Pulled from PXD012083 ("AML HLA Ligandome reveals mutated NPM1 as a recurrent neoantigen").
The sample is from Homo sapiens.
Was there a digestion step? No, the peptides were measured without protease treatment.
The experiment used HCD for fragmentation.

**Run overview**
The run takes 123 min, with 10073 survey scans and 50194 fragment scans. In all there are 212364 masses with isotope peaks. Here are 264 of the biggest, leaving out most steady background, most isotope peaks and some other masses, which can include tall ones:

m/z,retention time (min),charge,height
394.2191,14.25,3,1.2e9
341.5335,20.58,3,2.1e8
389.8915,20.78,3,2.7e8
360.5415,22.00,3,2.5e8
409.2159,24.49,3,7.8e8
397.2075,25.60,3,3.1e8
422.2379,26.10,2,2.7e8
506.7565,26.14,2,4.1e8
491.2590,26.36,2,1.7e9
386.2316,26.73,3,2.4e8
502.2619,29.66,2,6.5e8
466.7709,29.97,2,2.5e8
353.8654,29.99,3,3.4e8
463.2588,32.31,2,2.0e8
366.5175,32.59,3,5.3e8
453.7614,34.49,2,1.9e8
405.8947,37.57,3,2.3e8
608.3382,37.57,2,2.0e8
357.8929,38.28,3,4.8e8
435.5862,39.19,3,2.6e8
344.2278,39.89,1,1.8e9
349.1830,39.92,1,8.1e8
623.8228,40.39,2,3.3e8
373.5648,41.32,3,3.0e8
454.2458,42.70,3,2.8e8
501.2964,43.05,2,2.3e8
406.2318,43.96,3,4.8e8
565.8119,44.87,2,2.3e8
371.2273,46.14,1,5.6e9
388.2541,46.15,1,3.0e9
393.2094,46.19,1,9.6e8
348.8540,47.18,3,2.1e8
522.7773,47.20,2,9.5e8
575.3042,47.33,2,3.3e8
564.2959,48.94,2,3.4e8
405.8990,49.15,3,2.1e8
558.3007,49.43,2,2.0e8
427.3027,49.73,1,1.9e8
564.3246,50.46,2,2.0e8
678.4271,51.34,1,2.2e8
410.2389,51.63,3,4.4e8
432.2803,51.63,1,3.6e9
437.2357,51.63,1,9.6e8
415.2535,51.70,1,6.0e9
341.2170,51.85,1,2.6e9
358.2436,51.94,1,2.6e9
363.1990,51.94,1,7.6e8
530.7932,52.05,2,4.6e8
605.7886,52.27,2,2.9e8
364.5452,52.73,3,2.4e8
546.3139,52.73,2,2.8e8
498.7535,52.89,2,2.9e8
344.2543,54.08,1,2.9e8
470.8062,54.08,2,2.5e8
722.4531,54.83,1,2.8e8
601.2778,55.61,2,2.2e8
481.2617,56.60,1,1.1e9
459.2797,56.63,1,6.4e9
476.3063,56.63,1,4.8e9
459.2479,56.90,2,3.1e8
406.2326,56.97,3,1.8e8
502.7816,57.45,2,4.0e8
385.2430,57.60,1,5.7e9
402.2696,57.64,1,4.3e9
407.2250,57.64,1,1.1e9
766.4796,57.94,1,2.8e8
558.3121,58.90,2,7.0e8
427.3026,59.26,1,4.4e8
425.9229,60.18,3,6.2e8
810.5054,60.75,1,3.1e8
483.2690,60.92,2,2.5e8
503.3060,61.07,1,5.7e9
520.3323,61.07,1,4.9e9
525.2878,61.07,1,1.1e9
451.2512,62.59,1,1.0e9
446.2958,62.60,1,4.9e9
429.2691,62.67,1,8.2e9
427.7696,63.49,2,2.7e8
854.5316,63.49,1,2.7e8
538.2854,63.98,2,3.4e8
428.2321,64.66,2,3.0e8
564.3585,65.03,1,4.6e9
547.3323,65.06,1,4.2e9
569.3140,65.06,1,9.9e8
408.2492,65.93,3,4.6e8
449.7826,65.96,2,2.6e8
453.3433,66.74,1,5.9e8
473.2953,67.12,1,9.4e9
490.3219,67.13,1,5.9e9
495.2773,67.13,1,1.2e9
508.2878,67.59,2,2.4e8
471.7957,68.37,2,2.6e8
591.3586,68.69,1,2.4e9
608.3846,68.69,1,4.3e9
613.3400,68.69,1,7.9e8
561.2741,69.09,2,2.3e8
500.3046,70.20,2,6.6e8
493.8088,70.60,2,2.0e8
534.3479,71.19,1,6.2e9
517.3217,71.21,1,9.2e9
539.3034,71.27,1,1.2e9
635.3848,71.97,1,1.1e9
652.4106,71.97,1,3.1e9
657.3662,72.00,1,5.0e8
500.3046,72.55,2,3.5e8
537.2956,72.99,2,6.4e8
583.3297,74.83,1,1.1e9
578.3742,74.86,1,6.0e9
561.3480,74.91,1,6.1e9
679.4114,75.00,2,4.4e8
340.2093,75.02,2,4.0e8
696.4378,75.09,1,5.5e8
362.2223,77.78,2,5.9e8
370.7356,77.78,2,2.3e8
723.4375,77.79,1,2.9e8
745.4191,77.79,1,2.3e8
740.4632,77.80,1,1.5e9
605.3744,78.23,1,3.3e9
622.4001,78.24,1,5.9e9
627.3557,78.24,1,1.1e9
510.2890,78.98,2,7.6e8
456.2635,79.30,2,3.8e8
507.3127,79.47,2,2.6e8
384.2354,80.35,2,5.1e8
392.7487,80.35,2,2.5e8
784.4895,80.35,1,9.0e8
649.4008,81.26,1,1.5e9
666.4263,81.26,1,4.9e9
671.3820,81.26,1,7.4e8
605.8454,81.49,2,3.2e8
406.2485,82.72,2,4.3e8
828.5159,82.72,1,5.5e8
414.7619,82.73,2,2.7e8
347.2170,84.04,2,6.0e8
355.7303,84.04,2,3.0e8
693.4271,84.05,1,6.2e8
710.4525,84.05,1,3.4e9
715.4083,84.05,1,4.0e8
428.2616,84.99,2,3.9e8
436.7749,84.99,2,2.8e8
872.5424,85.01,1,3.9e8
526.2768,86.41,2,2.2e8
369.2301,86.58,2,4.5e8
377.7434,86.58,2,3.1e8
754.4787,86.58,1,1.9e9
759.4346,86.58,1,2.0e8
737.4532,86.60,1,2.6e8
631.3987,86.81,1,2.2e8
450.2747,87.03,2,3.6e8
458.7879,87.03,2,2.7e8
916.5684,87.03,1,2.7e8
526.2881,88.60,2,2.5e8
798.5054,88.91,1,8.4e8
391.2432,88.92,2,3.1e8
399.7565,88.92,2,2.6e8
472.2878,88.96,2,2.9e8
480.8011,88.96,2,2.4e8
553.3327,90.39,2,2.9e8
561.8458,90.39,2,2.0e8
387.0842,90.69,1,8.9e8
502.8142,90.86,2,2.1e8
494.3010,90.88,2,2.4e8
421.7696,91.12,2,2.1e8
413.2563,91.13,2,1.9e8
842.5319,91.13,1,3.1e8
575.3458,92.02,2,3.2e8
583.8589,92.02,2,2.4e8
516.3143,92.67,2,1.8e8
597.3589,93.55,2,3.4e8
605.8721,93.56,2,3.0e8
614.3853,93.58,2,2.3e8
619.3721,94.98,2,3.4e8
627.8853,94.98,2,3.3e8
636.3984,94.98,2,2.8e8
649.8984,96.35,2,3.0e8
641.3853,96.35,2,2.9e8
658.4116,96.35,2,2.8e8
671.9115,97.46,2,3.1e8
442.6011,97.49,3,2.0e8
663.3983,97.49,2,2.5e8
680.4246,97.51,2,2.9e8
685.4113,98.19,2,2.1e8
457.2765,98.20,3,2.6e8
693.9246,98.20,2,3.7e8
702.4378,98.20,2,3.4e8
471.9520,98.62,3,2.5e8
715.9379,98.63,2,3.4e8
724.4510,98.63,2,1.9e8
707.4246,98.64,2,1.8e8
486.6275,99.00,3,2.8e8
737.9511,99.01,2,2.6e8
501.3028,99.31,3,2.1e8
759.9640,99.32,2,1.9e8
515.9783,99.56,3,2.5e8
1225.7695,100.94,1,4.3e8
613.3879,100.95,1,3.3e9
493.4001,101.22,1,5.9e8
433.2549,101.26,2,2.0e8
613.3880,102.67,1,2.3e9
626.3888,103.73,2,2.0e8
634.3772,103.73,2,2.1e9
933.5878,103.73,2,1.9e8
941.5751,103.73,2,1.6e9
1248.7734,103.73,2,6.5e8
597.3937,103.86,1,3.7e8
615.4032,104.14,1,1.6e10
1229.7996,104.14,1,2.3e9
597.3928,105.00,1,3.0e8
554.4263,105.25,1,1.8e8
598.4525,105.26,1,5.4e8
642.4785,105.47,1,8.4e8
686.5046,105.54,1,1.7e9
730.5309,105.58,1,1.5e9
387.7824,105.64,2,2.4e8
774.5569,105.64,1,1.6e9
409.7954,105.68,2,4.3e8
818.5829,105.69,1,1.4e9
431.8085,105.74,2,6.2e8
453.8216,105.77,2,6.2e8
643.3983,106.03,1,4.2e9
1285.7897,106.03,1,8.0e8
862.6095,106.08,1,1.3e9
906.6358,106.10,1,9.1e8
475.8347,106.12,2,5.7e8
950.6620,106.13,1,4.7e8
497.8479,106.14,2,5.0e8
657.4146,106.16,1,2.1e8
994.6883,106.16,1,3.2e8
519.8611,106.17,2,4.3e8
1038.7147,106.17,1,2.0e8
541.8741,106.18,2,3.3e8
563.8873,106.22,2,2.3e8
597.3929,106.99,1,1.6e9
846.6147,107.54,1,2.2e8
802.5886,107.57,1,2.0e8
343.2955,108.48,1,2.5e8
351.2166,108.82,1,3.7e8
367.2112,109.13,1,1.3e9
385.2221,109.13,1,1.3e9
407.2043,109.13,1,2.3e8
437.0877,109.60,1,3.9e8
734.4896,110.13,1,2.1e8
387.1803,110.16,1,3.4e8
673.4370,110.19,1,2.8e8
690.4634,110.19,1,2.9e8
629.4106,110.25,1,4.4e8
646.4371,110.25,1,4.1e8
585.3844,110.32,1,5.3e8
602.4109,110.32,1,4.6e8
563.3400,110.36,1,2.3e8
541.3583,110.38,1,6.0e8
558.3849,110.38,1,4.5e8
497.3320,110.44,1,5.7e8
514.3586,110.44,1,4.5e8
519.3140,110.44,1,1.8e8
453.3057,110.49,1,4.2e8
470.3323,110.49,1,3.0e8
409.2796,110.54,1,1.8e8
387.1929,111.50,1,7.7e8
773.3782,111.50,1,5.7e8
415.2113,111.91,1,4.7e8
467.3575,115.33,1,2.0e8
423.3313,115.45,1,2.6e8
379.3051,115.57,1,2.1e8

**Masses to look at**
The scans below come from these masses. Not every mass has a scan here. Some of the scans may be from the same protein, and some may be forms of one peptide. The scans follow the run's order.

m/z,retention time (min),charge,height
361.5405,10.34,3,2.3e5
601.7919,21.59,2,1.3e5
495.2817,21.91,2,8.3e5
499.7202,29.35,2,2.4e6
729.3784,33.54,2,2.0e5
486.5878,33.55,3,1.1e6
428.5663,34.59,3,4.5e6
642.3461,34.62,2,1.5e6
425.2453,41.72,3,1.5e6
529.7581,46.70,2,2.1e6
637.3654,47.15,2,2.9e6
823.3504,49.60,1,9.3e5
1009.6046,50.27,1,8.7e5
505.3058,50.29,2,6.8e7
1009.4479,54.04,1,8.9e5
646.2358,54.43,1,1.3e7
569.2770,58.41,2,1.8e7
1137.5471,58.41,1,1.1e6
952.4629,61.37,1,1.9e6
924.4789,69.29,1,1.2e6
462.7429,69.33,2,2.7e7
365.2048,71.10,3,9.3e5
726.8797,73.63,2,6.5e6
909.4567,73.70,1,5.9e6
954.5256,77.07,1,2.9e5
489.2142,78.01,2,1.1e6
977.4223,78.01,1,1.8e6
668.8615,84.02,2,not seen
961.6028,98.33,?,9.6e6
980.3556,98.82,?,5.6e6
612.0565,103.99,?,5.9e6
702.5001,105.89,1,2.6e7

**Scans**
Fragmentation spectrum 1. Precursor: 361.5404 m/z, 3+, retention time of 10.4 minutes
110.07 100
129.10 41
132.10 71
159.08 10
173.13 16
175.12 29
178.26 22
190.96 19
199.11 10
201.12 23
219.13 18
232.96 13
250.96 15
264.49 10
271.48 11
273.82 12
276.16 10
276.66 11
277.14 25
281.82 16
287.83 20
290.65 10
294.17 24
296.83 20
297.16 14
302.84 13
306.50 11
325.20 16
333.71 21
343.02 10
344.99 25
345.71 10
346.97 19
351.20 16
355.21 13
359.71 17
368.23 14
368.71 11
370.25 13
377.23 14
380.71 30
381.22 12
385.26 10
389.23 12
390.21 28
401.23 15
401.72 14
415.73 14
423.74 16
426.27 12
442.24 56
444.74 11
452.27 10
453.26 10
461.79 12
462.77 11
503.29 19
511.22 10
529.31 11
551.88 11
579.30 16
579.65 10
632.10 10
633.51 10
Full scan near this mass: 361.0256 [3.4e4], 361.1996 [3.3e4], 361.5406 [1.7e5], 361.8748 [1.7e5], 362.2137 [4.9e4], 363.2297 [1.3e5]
Peak annotations: y1 = 132.10; y2 = 219.13; b2 = 294.17; b5^2 = 325.20; b6^2 = 389.23; y2-H2O = 201.12; b2-H2O = 276.16; b2-NH3 = 277.14; b6-NH3^2 = 380.71; b7-H2O^2 = 423.74; imm H = 110.07
Shortlist:
  HRLKNQSSL [0.85]
From: Chromodomain-helicase-DNA-binding protein 1-like (CHD1L, Q86WJ1)

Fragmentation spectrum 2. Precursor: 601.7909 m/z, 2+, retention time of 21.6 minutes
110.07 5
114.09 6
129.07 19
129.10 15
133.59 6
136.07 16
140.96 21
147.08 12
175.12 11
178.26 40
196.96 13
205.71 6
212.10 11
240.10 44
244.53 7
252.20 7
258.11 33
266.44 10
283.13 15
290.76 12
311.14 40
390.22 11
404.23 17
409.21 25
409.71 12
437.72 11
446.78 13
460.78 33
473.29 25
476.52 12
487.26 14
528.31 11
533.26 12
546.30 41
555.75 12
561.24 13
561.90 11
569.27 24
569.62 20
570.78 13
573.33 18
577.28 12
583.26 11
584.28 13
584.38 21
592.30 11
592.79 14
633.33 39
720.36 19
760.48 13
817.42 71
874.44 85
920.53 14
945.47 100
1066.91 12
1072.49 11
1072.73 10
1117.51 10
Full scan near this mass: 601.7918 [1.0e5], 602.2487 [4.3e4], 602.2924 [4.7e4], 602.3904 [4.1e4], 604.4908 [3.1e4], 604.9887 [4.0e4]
Peak annotations: y1 = 175.12; y5 = 546.30; y6 = 633.33; y7 = 720.36; y8 = 817.42; y8^2 = 409.21; y9 = 874.44; y9^2 = 437.72; y10 = 945.47; b2 = 258.11; b2-H2O = 240.10; b3-H2O = 311.14; precursor-H2O^2 = 592.79; internal AG = 129.07
Shortlist:
  EQAGPSSGVTNR [0.99]
From: Ubiquitin carboxyl-terminal hydrolase 11 (USP11, P51784)

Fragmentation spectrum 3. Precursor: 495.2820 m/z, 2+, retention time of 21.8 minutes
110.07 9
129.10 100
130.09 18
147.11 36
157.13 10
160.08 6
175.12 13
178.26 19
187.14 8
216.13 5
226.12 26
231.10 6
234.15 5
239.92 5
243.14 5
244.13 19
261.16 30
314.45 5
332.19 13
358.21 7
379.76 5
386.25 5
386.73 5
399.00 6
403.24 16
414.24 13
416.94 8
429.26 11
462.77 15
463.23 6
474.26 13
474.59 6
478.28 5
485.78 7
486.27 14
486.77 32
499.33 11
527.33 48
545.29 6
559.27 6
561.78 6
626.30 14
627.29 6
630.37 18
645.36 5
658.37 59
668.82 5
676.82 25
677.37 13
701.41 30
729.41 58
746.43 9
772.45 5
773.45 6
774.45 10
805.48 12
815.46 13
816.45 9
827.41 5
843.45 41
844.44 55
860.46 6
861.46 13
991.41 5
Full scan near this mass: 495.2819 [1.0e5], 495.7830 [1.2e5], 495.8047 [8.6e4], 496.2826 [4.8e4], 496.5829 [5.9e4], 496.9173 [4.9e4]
Peak annotations: y1 = 147.11; y2 = 261.16; y3 = 332.19; y4 = 463.23; b4 = 414.24; b5 = 527.33; b6 = 658.37; b7 = 729.41; b8 = 843.45; y1-H2O = 129.10; y1-NH3 = 130.09; y2-H2O = 243.14; y2-NH3 = 244.13; a5 = 499.33; a6 = 630.37; a7 = 701.41; a8 = 815.46; precursor-NH3^2 = 486.77
Shortlist:
  RTGVIMANK [0.95]
From: SH3 and cysteine-rich domain-containing protein 3 (STAC3, Q96MF2)

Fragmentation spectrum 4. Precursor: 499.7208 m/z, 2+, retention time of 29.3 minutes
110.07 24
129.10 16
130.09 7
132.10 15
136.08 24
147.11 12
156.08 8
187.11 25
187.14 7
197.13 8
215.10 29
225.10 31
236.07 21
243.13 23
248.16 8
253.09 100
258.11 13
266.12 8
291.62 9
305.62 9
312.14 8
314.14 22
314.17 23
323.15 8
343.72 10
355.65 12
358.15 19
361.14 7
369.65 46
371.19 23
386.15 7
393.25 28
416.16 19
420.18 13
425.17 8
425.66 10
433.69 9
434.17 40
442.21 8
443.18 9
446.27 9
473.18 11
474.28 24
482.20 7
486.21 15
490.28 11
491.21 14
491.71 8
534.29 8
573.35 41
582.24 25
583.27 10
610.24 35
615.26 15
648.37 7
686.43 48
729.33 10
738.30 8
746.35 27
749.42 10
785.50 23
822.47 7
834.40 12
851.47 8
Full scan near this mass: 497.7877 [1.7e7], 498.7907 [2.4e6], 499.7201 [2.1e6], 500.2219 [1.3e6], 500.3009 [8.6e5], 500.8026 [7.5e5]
Peak annotations: y1 = 132.10; y6 = 746.35; y7^2 = 442.21; b2 = 253.09; b3 = 416.16; b5 = 610.24; b5^2 = 305.62; b6 = 738.30; b6^2 = 369.65; b7^2 = 434.17; y2-H2O = 243.13; y3-H2O = 371.19; y6-NH3 = 729.33; y7-NH3^2 = 433.69; b7-H2O^2 = 425.17; b7-NH3^2 = 425.66; a2 = 225.10; a5 = 582.24; precursor-NH3^2 = 491.21; internal QE = 258.11; internal HQ = 266.12; internal GHQ = 323.15; internal HYG = 358.15; internal YGHQ = 486.21; imm H = 110.07; imm Y = 136.08
Shortlist:
  DHYGHQEL [0.99]
From: Kelch repeat and BTB domain-containing protein 8 (KBTBD8, Q8NFY9)
Likely interfering peptide: DVVIVKNGR [z=2] - b2 = 215.10; b3 = 314.17; y4 = 474.28; y5 = 573.35; y6 = 686.43; y7 = 785.50

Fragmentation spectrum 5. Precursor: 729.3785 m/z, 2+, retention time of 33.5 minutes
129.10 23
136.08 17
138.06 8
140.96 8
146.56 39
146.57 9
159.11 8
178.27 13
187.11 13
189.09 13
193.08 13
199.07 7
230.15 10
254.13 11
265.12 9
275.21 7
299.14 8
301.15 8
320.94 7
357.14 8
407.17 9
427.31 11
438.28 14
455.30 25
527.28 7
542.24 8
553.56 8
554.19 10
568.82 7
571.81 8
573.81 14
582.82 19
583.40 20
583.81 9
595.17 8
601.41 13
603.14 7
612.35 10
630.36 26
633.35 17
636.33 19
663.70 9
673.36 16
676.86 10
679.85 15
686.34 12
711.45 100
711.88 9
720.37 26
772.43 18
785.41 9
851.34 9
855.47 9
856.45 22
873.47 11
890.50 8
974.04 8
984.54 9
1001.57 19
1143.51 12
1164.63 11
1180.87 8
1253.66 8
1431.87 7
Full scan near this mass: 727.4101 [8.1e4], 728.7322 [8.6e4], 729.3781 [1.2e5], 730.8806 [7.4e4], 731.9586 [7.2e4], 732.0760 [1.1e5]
Peak annotations: y2 = 193.08; y6 = 686.34; y7 = 785.41; y8 = 856.45; y9 = 984.54; y11^2 = 571.81; y12^2 = 636.33; y13^2 = 679.85; b2 = 187.11; b7 = 673.36; b8 = 772.43; b9 = 873.47; b10 = 1001.57; b11 = 1164.63; b11^2 = 582.82; b12^2 = 633.35; b13^2 = 676.86; y12-H2O = 1253.66; b9-H2O = 855.47; b11-H2O^2 = 573.81; a2 = 159.11; precursor-H2O^2 = 720.37; imm Y = 136.08
Shortlist:
  VSEGTKAVTKYTSS [0.99]
From: Histone H2B type 1-H (H2BC9, Q93079) (or a close relative)

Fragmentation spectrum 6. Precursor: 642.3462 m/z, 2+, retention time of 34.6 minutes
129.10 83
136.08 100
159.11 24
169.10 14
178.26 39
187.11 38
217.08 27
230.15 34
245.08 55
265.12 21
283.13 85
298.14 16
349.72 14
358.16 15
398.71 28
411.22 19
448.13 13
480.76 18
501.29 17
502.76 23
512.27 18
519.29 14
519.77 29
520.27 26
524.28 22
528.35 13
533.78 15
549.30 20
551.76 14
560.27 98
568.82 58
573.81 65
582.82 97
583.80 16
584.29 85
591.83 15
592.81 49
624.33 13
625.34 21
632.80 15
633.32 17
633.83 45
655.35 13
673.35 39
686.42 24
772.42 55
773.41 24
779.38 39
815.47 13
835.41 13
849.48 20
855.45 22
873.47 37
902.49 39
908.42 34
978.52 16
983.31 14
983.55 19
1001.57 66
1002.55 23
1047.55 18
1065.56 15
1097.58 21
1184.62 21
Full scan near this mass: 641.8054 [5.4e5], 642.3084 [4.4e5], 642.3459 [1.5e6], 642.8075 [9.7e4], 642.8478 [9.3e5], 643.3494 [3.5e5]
Against scan 5, this peptide measures about 174.06 Da lighter. Recurring here: scan 5's b2, b7, b8, b9, b10 and b11^2. Moved by the same mass, divided by the ion's charge: that scan's y6 to 512.27 (y4 here), y12^2 to 549.30 (y10^2 here), y13^2 to 592.81 (y11^2 here).
Peak annotations: y2 = 283.13; y3 = 411.22; y4 = 512.27; y10 = 1097.58; y10^2 = 549.30; y11 = 1184.62; y11^2 = 592.81; b2 = 187.11; b7 = 673.35; b8 = 772.42; b9 = 873.47; b10 = 1001.57; b10^2 = 501.29; b11^2 = 582.82; y2-H2O = 265.12; y11-H2O^2 = 583.80; b2-H2O = 169.10; b3-H2O = 298.14; b7-H2O = 655.35; b9-H2O = 855.45; b10-H2O = 983.55; b11-H2O^2 = 573.81; a2 = 159.11; precursor-NH3^2 = 633.83; internal SE = 217.08; internal TK = 230.15; imm Y = 136.08
Shortlist:
  VSEGTKAVTKYT [0.99]
From: Histone H2B type 1-H (H2BC9, Q93079) (or a close relative)

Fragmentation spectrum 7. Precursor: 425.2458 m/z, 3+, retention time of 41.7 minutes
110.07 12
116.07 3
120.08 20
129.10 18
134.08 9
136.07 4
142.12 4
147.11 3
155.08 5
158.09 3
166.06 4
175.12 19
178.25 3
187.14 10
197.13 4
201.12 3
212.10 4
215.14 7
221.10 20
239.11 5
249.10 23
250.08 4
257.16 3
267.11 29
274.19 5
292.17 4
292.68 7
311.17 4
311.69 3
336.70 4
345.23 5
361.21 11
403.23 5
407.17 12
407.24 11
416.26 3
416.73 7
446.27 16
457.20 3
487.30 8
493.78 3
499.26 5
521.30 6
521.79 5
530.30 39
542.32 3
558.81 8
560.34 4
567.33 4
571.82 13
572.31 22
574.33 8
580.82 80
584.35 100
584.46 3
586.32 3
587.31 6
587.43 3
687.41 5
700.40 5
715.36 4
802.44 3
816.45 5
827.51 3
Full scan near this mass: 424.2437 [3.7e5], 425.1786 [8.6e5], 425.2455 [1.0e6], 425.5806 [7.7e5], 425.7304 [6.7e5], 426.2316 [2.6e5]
Peak annotations: y1 = 175.12; y2 = 274.19; y3 = 345.23; y4 = 446.27; y5 = 574.33; y6 = 687.41; y7 = 816.45; y9^2 = 530.30; y10^2 = 580.82; b2 = 215.14; b5 = 587.31; b6 = 700.40; y1-NH3 = 158.09; y2-NH3 = 257.16; y9-H2O^2 = 521.30; y9-NH3^2 = 521.79; y10-H2O^2 = 571.82; y10-NH3^2 = 572.31; b2-H2O = 197.13; a2 = 187.14
Shortlist:
  ITSREIQTAVR [0.99]
From: Histone H2B type 1-H (H2BC9, Q93079) (or a close relative)

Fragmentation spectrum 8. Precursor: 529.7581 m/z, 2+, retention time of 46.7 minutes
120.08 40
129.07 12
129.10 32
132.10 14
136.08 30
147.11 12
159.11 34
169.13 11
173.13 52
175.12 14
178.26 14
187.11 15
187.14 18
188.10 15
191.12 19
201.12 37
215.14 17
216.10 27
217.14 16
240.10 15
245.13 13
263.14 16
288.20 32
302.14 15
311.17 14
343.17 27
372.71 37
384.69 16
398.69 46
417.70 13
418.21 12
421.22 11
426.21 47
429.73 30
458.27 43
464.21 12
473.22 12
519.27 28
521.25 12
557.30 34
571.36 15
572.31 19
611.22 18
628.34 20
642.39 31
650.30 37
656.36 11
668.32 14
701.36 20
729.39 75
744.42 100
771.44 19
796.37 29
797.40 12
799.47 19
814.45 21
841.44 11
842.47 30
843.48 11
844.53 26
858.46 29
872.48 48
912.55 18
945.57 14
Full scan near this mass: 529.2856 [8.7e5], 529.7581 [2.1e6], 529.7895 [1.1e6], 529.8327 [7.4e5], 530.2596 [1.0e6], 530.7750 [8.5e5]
Peak annotations: y1 = 132.10; y2 = 263.14; y5 = 656.36; b2 = 240.10; b5 = 668.32; b6 = 796.37; b6^2 = 398.69; b7^2 = 464.21; y2-H2O = 245.13; b5-H2O = 650.30; precursor-NH3^2 = 521.25; imm Y = 136.08
Shortlist:
  [-17.0265]-QQYKHQML [0.99]
From: YLP motif-containing protein 1 (YLPM1, P49750)
Likely interfering peptide: SVTEAIPVSR [z=2] - y1 = 175.12; b2 = 187.11; y4 = 458.27; y5 = 571.36; y6 = 642.39; y7 = 771.44; y8 = 872.48

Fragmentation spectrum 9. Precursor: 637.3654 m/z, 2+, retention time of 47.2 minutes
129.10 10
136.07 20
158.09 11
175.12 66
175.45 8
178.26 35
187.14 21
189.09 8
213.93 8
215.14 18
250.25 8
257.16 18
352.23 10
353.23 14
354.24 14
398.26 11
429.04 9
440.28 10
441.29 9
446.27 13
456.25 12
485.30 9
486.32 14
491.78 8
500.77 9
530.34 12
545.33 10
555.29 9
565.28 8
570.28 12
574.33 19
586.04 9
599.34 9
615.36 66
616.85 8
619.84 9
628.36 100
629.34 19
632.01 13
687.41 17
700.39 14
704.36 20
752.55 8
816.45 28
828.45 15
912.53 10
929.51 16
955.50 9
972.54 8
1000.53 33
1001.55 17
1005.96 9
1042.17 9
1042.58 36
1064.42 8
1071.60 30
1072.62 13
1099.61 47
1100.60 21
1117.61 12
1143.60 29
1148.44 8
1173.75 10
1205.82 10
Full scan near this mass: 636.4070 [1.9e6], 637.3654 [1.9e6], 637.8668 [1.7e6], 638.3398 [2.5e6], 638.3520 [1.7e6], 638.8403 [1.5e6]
Same neutral mass as scan 7, at another charge, but 5 min later. The peaks in common include scan 7's b2, b6, y1, y4, y5, y6 and y7.
Peak annotations: y1 = 175.12; y4 = 446.27; y5 = 574.33; y6 = 687.41; y7 = 816.45; y8 = 972.54; b2 = 215.14; b6 = 700.39; b7 = 828.45; b8 = 929.51; b9 = 1000.53; b9^2 = 500.77; b10 = 1099.61; y1-NH3 = 158.09; y2-NH3 = 257.16; y9-NH3 = 1042.58; y10-NH3 = 1143.60; b5-NH3 = 570.28; b8-H2O^2 = 456.25; b9-H2O^2 = 491.78; a2 = 187.14; precursor-H2O^2 = 628.36; internal TS = 189.09
Shortlist:
  ITSREIQTAVR [0.99]
From: Histone H2B type 1-H (H2BC9, Q93079) (or a close relative)

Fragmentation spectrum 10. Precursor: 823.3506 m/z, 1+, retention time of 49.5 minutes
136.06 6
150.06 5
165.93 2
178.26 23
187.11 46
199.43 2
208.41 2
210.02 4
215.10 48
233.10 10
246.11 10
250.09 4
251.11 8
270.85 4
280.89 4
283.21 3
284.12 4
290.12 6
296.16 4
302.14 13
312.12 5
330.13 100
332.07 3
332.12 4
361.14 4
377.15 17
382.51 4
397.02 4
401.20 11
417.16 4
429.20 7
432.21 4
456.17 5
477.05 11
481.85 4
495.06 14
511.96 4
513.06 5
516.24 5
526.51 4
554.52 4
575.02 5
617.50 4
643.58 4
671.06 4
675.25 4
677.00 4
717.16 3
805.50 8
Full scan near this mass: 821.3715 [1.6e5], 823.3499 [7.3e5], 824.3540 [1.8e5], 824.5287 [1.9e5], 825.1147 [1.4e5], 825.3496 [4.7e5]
Peak annotations: y1 = 150.06; y2 = 251.11; b2 = 215.10; b3 = 330.13; b4 = 429.20; b5 = 516.24; y2-H2O = 233.10; y3-H2O = 290.12; y4-H2O = 377.15; a2 = 187.11; a3 = 302.14; a4 = 401.20; internal SGT = 246.11
Shortlist:
  DVDVSGTM [0.99]
From: Heat shock 70 kDa protein 4 (HSPA4, P34932)

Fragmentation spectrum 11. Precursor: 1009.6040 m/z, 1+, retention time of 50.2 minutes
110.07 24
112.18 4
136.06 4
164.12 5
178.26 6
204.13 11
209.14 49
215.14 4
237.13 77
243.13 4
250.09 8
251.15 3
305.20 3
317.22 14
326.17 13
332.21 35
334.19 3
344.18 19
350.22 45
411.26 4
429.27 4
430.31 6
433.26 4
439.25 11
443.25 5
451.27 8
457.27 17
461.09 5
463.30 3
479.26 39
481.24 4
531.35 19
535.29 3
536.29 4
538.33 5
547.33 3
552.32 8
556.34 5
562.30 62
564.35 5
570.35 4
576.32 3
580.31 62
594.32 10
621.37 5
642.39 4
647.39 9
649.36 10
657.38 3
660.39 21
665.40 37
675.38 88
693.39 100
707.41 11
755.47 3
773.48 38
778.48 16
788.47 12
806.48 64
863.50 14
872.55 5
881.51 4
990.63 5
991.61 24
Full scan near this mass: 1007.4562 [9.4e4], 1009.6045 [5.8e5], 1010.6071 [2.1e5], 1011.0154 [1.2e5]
Peak annotations: y2 = 204.13; y3 = 317.22; y4 = 430.31; y5 = 531.35; y6 = 660.39; y7 = 773.48; y8 = 872.55; b2 = 237.13; b3 = 350.22; b4 = 479.26; b5 = 580.31; b6 = 693.39; b7 = 806.48; b8 = 863.50; y7-H2O = 755.47; b5-H2O = 562.30; b6-H2O = 675.38; b7-H2O = 788.47; a2 = 209.14; a4 = 451.27; a6 = 665.40; a7 = 778.48; internal TL = 215.14; internal IE = 243.13; internal IET-H2O = 326.17; internal IET = 344.18; internal VIET = 443.25; internal IETL = 457.27; imm H = 110.07
Shortlist:
  HVIETLIGK [0.99]
From: T-complex protein 1 subunit epsilon (CCT5, P48643)

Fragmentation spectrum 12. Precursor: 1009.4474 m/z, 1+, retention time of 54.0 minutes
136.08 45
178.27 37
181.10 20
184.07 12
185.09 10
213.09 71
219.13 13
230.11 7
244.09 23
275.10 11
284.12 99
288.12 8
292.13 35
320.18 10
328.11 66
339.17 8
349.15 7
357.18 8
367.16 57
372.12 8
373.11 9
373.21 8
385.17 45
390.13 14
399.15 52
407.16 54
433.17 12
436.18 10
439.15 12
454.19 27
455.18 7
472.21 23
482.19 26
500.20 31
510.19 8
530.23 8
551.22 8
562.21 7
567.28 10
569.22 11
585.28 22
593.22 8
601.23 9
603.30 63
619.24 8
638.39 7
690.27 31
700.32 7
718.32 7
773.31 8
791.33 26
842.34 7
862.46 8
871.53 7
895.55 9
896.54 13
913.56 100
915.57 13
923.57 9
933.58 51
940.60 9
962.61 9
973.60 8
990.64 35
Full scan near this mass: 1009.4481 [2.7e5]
Peak annotations: y2 = 219.13; y3 = 320.18; y6 = 603.30; y7 = 718.32; b2 = 292.13; b3 = 407.16; b5 = 619.24; b6 = 690.27; b7 = 791.33; y4-H2O = 373.21; y6-H2O = 585.28; y7-H2O = 700.32; b5-H2O = 601.23; b7-H2O = 773.31; internal PDA = 284.12; internal DAT = 288.12; internal DPD = 328.11; internal PDAT = 385.17; internal DPDA = 399.15; internal PDATS = 472.21; imm Y = 136.08
Shortlist:
  YQDPDATSL [0.99]
From: Chromodomain-helicase-DNA-binding protein 1-like (CHD1L, Q86WJ1)

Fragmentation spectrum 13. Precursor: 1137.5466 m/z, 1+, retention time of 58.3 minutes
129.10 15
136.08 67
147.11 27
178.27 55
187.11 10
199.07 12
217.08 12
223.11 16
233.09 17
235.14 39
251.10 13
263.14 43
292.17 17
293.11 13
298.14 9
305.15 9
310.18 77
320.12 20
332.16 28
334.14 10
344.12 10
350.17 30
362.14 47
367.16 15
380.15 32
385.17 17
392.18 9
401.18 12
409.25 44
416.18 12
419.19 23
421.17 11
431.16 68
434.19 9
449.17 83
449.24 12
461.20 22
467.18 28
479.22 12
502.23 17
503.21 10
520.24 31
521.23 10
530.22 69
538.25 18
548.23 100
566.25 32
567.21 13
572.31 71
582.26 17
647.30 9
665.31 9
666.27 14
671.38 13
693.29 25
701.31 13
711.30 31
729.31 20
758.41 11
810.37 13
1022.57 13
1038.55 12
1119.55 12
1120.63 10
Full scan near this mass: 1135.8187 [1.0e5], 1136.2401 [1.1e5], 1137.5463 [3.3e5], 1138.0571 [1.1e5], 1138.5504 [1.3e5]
Peak annotations: y1 = 147.11; y2 = 310.18; y3 = 409.25; y4 = 572.31; y5 = 671.38; y6 = 758.41; b2 = 217.08; b3 = 380.15; b4 = 467.18; b5 = 566.25; b6 = 729.31; y1-H2O = 129.10; y2-H2O = 292.17; b4-H2O = 449.17; b5-H2O = 548.23; b6-H2O = 711.30; b7-H2O = 810.37; a5 = 538.25; a6 = 701.31; precursor-H2O = 1119.55; internal SV = 187.11; internal SY-CO = 223.11; internal SY-H2O = 233.09; internal VY-CO = 235.14; internal SY = 251.10; internal VY = 263.14; internal YSV-H2O = 332.16; internal YSV = 350.17; internal SVYV = 449.24; imm Y = 136.08
Shortlist:
  ESYSVYVYK [0.99]
From: Histone H2B type 1-H (H2BC9, Q93079) (or a close relative)

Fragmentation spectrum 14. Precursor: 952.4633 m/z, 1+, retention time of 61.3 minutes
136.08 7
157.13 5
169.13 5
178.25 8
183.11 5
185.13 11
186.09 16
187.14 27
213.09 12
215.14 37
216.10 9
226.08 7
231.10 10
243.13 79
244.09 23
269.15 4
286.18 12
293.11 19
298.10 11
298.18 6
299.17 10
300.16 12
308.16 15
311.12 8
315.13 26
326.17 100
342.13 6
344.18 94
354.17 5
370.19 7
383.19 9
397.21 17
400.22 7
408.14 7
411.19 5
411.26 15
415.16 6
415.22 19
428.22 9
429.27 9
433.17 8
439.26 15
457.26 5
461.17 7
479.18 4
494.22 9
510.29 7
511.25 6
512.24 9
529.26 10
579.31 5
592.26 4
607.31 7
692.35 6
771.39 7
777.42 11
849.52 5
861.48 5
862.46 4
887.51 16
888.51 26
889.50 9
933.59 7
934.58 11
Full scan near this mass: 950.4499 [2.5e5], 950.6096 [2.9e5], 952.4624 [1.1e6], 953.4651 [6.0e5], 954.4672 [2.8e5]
Peak annotations: y2 = 311.12; b2 = 243.13; b3 = 344.18; b4 = 457.26; b7 = 771.39; y2-H2O = 293.11; y4-NH3 = 479.18; y5-NH3 = 592.26; b4-H2O = 439.26; b5-H2O = 510.29; a2 = 215.14; a4 = 429.27; internal TIA = 286.18; internal IAN = 299.17; internal ANE = 315.13; internal TIAN = 400.22; internal ETIA = 415.22; internal IANE = 428.22; imm Y = 136.08
Shortlist:
  IETIANEY [0.99]
From: Heat shock 70 kDa protein 4 (HSPA4, P34932) (or a close relative)

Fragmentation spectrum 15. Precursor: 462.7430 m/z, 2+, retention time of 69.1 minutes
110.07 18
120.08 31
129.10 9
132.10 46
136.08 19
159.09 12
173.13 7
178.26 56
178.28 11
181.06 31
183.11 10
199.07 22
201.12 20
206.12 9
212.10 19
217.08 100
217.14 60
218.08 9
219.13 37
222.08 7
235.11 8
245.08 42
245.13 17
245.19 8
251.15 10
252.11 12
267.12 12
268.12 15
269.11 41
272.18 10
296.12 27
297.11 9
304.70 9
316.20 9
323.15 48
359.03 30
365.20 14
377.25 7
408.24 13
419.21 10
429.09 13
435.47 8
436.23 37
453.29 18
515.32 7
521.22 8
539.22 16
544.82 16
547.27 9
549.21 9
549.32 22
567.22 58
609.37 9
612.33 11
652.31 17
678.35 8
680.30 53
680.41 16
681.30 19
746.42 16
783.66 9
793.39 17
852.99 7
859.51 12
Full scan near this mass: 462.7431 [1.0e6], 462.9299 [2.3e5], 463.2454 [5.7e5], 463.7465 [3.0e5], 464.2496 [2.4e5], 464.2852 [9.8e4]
Peak annotations: y1 = 132.10; y2 = 245.19; y5 = 609.37; y6 = 680.41; b2 = 245.08; b5 = 567.22; b6 = 680.30; b7 = 793.39; b5-H2O = 549.21; a2 = 217.08; a5 = 539.22; a6 = 652.31; internal ANH = 323.15; internal NHL = 365.20; internal ANHL = 436.23; imm H = 110.07
Shortlist:
  DEANHLLL [0.95]
From: T-complex protein 1 subunit epsilon (CCT5, P48643)

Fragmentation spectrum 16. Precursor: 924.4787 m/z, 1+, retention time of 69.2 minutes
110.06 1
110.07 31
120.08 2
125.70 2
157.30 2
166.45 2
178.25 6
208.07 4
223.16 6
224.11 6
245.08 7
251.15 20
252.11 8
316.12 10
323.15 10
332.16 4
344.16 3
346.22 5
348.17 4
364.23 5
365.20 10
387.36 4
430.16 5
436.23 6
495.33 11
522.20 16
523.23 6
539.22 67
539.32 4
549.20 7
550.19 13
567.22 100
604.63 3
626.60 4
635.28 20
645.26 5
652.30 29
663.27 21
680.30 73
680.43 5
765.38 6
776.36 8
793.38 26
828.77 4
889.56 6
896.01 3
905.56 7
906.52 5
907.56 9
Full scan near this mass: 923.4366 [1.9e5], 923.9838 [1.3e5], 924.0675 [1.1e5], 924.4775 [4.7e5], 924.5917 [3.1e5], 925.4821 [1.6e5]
Same neutral mass as scan 15, at another charge and at about the same time. Shared peaks include scan 15's b2, b5, b6 and b7.
Peak annotations: y4 = 495.33; b2 = 245.08; b3 = 316.12; b4 = 430.16; b5 = 567.22; b6 = 680.30; b7 = 793.38; b5-H2O = 549.20; b5-NH3 = 550.19; b6-NH3 = 663.27; b7-NH3 = 776.36; a5 = 539.22; a6 = 652.30; a7 = 765.38; internal HL-CO = 223.16; internal NH-CO = 224.11; internal HL = 251.15; internal NH = 252.11; internal ANH = 323.15; internal HLL = 364.23; internal NHL = 365.20; internal ANHL = 436.23; imm H = 110.07
Shortlist:
  DEANHLLL [0.99]
From: T-complex protein 1 subunit epsilon (CCT5, P48643)

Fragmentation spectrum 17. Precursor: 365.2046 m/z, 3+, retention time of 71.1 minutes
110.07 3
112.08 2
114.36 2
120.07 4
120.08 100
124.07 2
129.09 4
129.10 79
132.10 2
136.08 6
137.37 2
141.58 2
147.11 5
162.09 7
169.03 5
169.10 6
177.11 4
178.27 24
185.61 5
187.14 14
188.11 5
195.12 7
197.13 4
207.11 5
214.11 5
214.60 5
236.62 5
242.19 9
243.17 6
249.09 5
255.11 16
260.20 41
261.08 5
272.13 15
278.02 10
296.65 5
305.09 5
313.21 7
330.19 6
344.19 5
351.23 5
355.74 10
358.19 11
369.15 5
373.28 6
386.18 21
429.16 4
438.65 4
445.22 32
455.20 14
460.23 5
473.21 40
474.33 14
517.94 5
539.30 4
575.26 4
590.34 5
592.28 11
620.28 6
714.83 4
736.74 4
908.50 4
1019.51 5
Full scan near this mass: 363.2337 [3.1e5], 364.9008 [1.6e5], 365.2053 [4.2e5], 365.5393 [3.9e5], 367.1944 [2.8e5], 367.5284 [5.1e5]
Peak annotations: y1 = 132.10; y2 = 260.20; y3 = 373.28; y3^2 = 187.14; y4 = 474.33; b2 = 272.13; b3 = 386.18; b4 = 473.21; b5 = 620.28; y2-H2O = 242.19; y2-NH3 = 243.17; b2-NH3 = 255.11; b3-NH3 = 369.15; b4-H2O = 455.20; a3 = 358.19; a4 = 445.22; a5 = 592.28; imm F = 120.08
Shortlist:
  DRNSFTLKL [0.99]
From: Heat shock 70 kDa protein 4 (HSPA4, P34932)

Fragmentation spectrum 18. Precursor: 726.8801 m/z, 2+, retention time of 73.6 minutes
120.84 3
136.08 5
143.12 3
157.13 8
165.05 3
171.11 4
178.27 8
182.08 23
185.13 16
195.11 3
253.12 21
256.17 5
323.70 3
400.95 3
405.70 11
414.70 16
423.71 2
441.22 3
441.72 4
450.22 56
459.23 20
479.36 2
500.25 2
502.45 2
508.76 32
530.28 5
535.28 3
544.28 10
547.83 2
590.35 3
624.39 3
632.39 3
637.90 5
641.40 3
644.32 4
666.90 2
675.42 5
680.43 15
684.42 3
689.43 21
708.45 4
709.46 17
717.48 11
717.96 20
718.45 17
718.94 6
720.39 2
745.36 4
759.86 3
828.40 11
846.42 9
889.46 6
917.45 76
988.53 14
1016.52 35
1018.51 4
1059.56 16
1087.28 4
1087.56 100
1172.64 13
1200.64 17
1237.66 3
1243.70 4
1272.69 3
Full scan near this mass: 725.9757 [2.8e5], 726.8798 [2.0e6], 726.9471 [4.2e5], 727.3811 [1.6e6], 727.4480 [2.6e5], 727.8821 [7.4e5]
Peak annotations: y1 = 182.08; y2 = 253.12; b5 = 644.32; b6 = 745.36; b7 = 846.42; b7^2 = 423.71; b8 = 917.45; b8^2 = 459.23; b9 = 1016.52; b9^2 = 508.76; b10 = 1087.56; b10^2 = 544.28; b11 = 1200.64; b7-H2O = 828.40; b7-H2O^2 = 414.70; b8-H2O^2 = 450.22; b9-NH3^2 = 500.25; b10-H2O^2 = 535.28; a8 = 889.46; a9 = 988.53; a10 = 1059.56; a11 = 1172.64; internal AV-CO = 143.12; internal AL-CO = 157.13; internal AV = 171.11; internal AL = 185.13; internal ALA = 256.17; imm Y = 136.08
Shortlist:
  RLMNETTAVALAY [0.99]
From: Heat shock 70 kDa protein 4 (HSPA4, P34932) (or a close relative)

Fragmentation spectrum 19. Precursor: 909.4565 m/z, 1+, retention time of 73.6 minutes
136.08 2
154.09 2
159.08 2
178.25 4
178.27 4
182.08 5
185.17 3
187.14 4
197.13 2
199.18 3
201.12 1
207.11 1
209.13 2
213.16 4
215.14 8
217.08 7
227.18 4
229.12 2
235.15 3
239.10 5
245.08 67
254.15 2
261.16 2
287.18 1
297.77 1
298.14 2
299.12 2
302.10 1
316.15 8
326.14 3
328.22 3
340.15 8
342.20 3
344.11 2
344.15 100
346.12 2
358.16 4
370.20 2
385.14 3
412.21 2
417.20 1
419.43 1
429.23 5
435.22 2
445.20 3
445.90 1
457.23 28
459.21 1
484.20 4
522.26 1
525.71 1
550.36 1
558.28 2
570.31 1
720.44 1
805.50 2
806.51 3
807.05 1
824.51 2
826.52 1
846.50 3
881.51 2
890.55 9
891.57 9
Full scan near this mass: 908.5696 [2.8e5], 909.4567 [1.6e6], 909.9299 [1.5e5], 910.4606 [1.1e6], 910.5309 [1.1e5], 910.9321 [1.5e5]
Peak annotations: y1 = 182.08; y2 = 239.10; y3 = 340.15; b2 = 245.08; b3 = 344.15; b4 = 457.23; b5 = 570.31; y4-H2O = 435.22; a2 = 217.08; a3 = 316.15; a4 = 429.23; internal TG = 159.08; internal VI-CO = 185.17; internal IT-CO = 187.14; internal IT-H2O = 197.13; internal II-CO = 199.18; internal EV-CO = 201.12; internal VI = 213.16; internal IT = 215.14; internal II = 227.18; internal EV = 229.12; internal IIT = 328.22; internal EVI = 342.20; imm Y = 136.08
Shortlist:
  DEVIITGY [0.90]
From: Fumarylacetoacetase (FAH, P16930)

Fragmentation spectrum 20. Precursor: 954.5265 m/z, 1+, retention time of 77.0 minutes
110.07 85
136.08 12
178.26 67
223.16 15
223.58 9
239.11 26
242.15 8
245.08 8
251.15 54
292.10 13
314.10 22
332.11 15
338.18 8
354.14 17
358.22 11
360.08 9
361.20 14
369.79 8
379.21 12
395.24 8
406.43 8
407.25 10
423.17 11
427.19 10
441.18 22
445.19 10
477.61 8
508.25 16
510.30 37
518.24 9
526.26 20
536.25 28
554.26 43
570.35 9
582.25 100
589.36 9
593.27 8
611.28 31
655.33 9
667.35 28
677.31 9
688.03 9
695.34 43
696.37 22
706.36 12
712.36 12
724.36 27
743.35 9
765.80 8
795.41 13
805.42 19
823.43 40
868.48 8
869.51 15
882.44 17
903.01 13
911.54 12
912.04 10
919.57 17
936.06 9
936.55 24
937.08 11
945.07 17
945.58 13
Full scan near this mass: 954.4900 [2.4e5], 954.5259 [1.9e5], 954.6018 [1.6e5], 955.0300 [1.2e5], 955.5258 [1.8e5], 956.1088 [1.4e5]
Peak annotations: b2 = 239.11; b3 = 354.14; b4 = 441.18; b5 = 554.26; b6 = 611.28; b7 = 724.36; b8 = 823.43; b4-H2O = 423.17; b5-H2O = 536.25; b6-H2O = 593.27; b7-H2O = 706.36; b8-H2O = 805.42; a5 = 526.26; a7 = 696.37; imm H = 110.07
Shortlist:
  HTDSIGLVL [0.99]
From: Ubiquitin carboxyl-terminal hydrolase 11 (USP11, P51784)

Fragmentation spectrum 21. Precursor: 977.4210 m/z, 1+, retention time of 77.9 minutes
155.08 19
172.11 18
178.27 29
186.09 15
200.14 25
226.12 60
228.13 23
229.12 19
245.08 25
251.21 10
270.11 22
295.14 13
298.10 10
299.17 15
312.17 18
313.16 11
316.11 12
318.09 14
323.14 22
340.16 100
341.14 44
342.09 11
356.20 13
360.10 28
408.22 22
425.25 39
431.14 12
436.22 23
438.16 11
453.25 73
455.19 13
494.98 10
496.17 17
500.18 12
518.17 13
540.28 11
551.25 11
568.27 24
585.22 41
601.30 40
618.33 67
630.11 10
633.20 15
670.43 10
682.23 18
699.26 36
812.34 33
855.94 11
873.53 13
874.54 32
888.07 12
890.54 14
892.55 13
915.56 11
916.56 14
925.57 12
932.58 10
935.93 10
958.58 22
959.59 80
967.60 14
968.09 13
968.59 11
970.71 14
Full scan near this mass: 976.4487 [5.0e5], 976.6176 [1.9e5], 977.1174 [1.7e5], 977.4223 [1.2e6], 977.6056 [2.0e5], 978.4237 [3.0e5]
Peak annotations: y6 = 618.33; b2 = 245.08; b3 = 360.10; b6 = 585.22; b7 = 699.26; b8 = 812.34; y6-NH3 = 601.30; b5-H2O = 496.17; b7-NH3 = 682.23; internal PGA = 226.12; internal DPG = 270.11; internal ANL = 299.17; internal PGAN = 340.16; internal DPGA = 341.14; internal PGANL = 453.25
Shortlist:
  DEDPGANLF [0.98]
From: Cilia- and flagella-associated protein 119 (CFAP119, A1A4V9)

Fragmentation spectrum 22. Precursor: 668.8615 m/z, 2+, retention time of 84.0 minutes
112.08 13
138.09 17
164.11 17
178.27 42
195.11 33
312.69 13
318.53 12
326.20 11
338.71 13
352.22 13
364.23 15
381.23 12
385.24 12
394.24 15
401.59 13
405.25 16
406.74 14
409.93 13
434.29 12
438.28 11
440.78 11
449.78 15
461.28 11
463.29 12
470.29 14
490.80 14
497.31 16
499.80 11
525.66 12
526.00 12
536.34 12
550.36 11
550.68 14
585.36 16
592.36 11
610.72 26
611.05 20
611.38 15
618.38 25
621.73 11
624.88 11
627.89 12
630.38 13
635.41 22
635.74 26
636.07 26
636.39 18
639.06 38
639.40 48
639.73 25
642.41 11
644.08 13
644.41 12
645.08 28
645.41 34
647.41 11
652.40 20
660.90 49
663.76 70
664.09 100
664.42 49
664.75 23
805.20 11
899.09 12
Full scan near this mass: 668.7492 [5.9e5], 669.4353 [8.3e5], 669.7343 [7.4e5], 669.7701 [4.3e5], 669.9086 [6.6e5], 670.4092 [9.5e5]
Peak annotations: nothing assigned
Shortlist: unassigned

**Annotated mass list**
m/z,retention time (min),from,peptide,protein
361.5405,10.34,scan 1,HRLKNQSSL,CHD1L
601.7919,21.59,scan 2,EQAGPSSGVTNR,USP11
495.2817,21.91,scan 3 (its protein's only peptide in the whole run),RTGVIMANK,STAC3 (rests on one peptide)
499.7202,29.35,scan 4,DHYGHQEL,KBTBD8
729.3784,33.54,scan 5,VSEGTKAVTKYTSS,H2BC9 (or a close relative)
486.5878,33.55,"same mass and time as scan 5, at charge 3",VSEGTKAVTKYTSS,H2BC9 (or a close relative)
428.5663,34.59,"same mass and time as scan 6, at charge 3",VSEGTKAVTKYT,H2BC9 (or a close relative)
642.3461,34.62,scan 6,VSEGTKAVTKYT,H2BC9 (or a close relative)
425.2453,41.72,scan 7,ITSREIQTAVR,H2BC9 (or a close relative)
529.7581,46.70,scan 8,[-17.0265]-QQYKHQML,YLPM1
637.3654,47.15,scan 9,ITSREIQTAVR,H2BC9 (or a close relative)
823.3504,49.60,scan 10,DVDVSGTM,HSPA4
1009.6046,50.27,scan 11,HVIETLIGK,CCT5
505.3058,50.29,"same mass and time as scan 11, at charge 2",HVIETLIGK,CCT5
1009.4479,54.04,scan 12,YQDPDATSL,CHD1L
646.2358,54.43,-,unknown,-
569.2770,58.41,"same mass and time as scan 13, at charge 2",ESYSVYVYK,H2BC9 (or a close relative)
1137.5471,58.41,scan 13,ESYSVYVYK,H2BC9 (or a close relative)
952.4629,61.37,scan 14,IETIANEY,HSPA4 (or a close relative)
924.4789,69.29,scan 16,DEANHLLL,CCT5
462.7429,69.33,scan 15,DEANHLLL,CCT5
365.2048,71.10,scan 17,DRNSFTLKL,HSPA4
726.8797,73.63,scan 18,RLMNETTAVALAY,HSPA4 (or a close relative)
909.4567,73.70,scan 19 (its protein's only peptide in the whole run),DEVIITGY,FAH (rests on one peptide)
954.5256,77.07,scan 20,HTDSIGLVL,USP11
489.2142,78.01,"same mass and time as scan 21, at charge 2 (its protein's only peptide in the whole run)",DEDPGANLF,CFAP119 (rests on one peptide)
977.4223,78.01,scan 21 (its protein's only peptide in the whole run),DEDPGANLF,CFAP119 (rests on one peptide)
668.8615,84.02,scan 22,unknown,-
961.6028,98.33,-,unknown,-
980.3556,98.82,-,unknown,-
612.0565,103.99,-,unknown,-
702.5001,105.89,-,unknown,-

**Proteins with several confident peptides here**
- Scans 1 and 12: 2 peptides of Chromodomain-helicase-DNA-binding protein 1-like (CHD1L, Q86WJ1). These scans cover residues 177-185 and 709-717 of its 897 residues.
- Scans 2 and 20: 2 peptides of Ubiquitin carboxyl-terminal hydrolase 11 (USP11, P51784). These scans cover residues 217-225 and 682-693 of its 963 residues.
- Scans 5, 6, 7, 9 and 13: 4 peptides of Histone H2B type 1-H (H2BC9, Q93079). These scans cover residues 36-44, 90-100 and 112-125 of its 126 residues. Each could also come from a close relative.
- Scans 10, 14, 17 and 18: 4 peptides of Heat shock 70 kDa protein 4 (HSPA4, P34932). These scans cover residues 23-30, 169-181, 294-301 and 644-652 of its 840 residues. 2 of the peptides could also come from a close relative.
- Scans 11, 15 and 16: 2 peptides of T-complex protein 1 subunit epsilon (CCT5, P48643). These scans cover residues 308-315 and 505-513 of its 541 residues.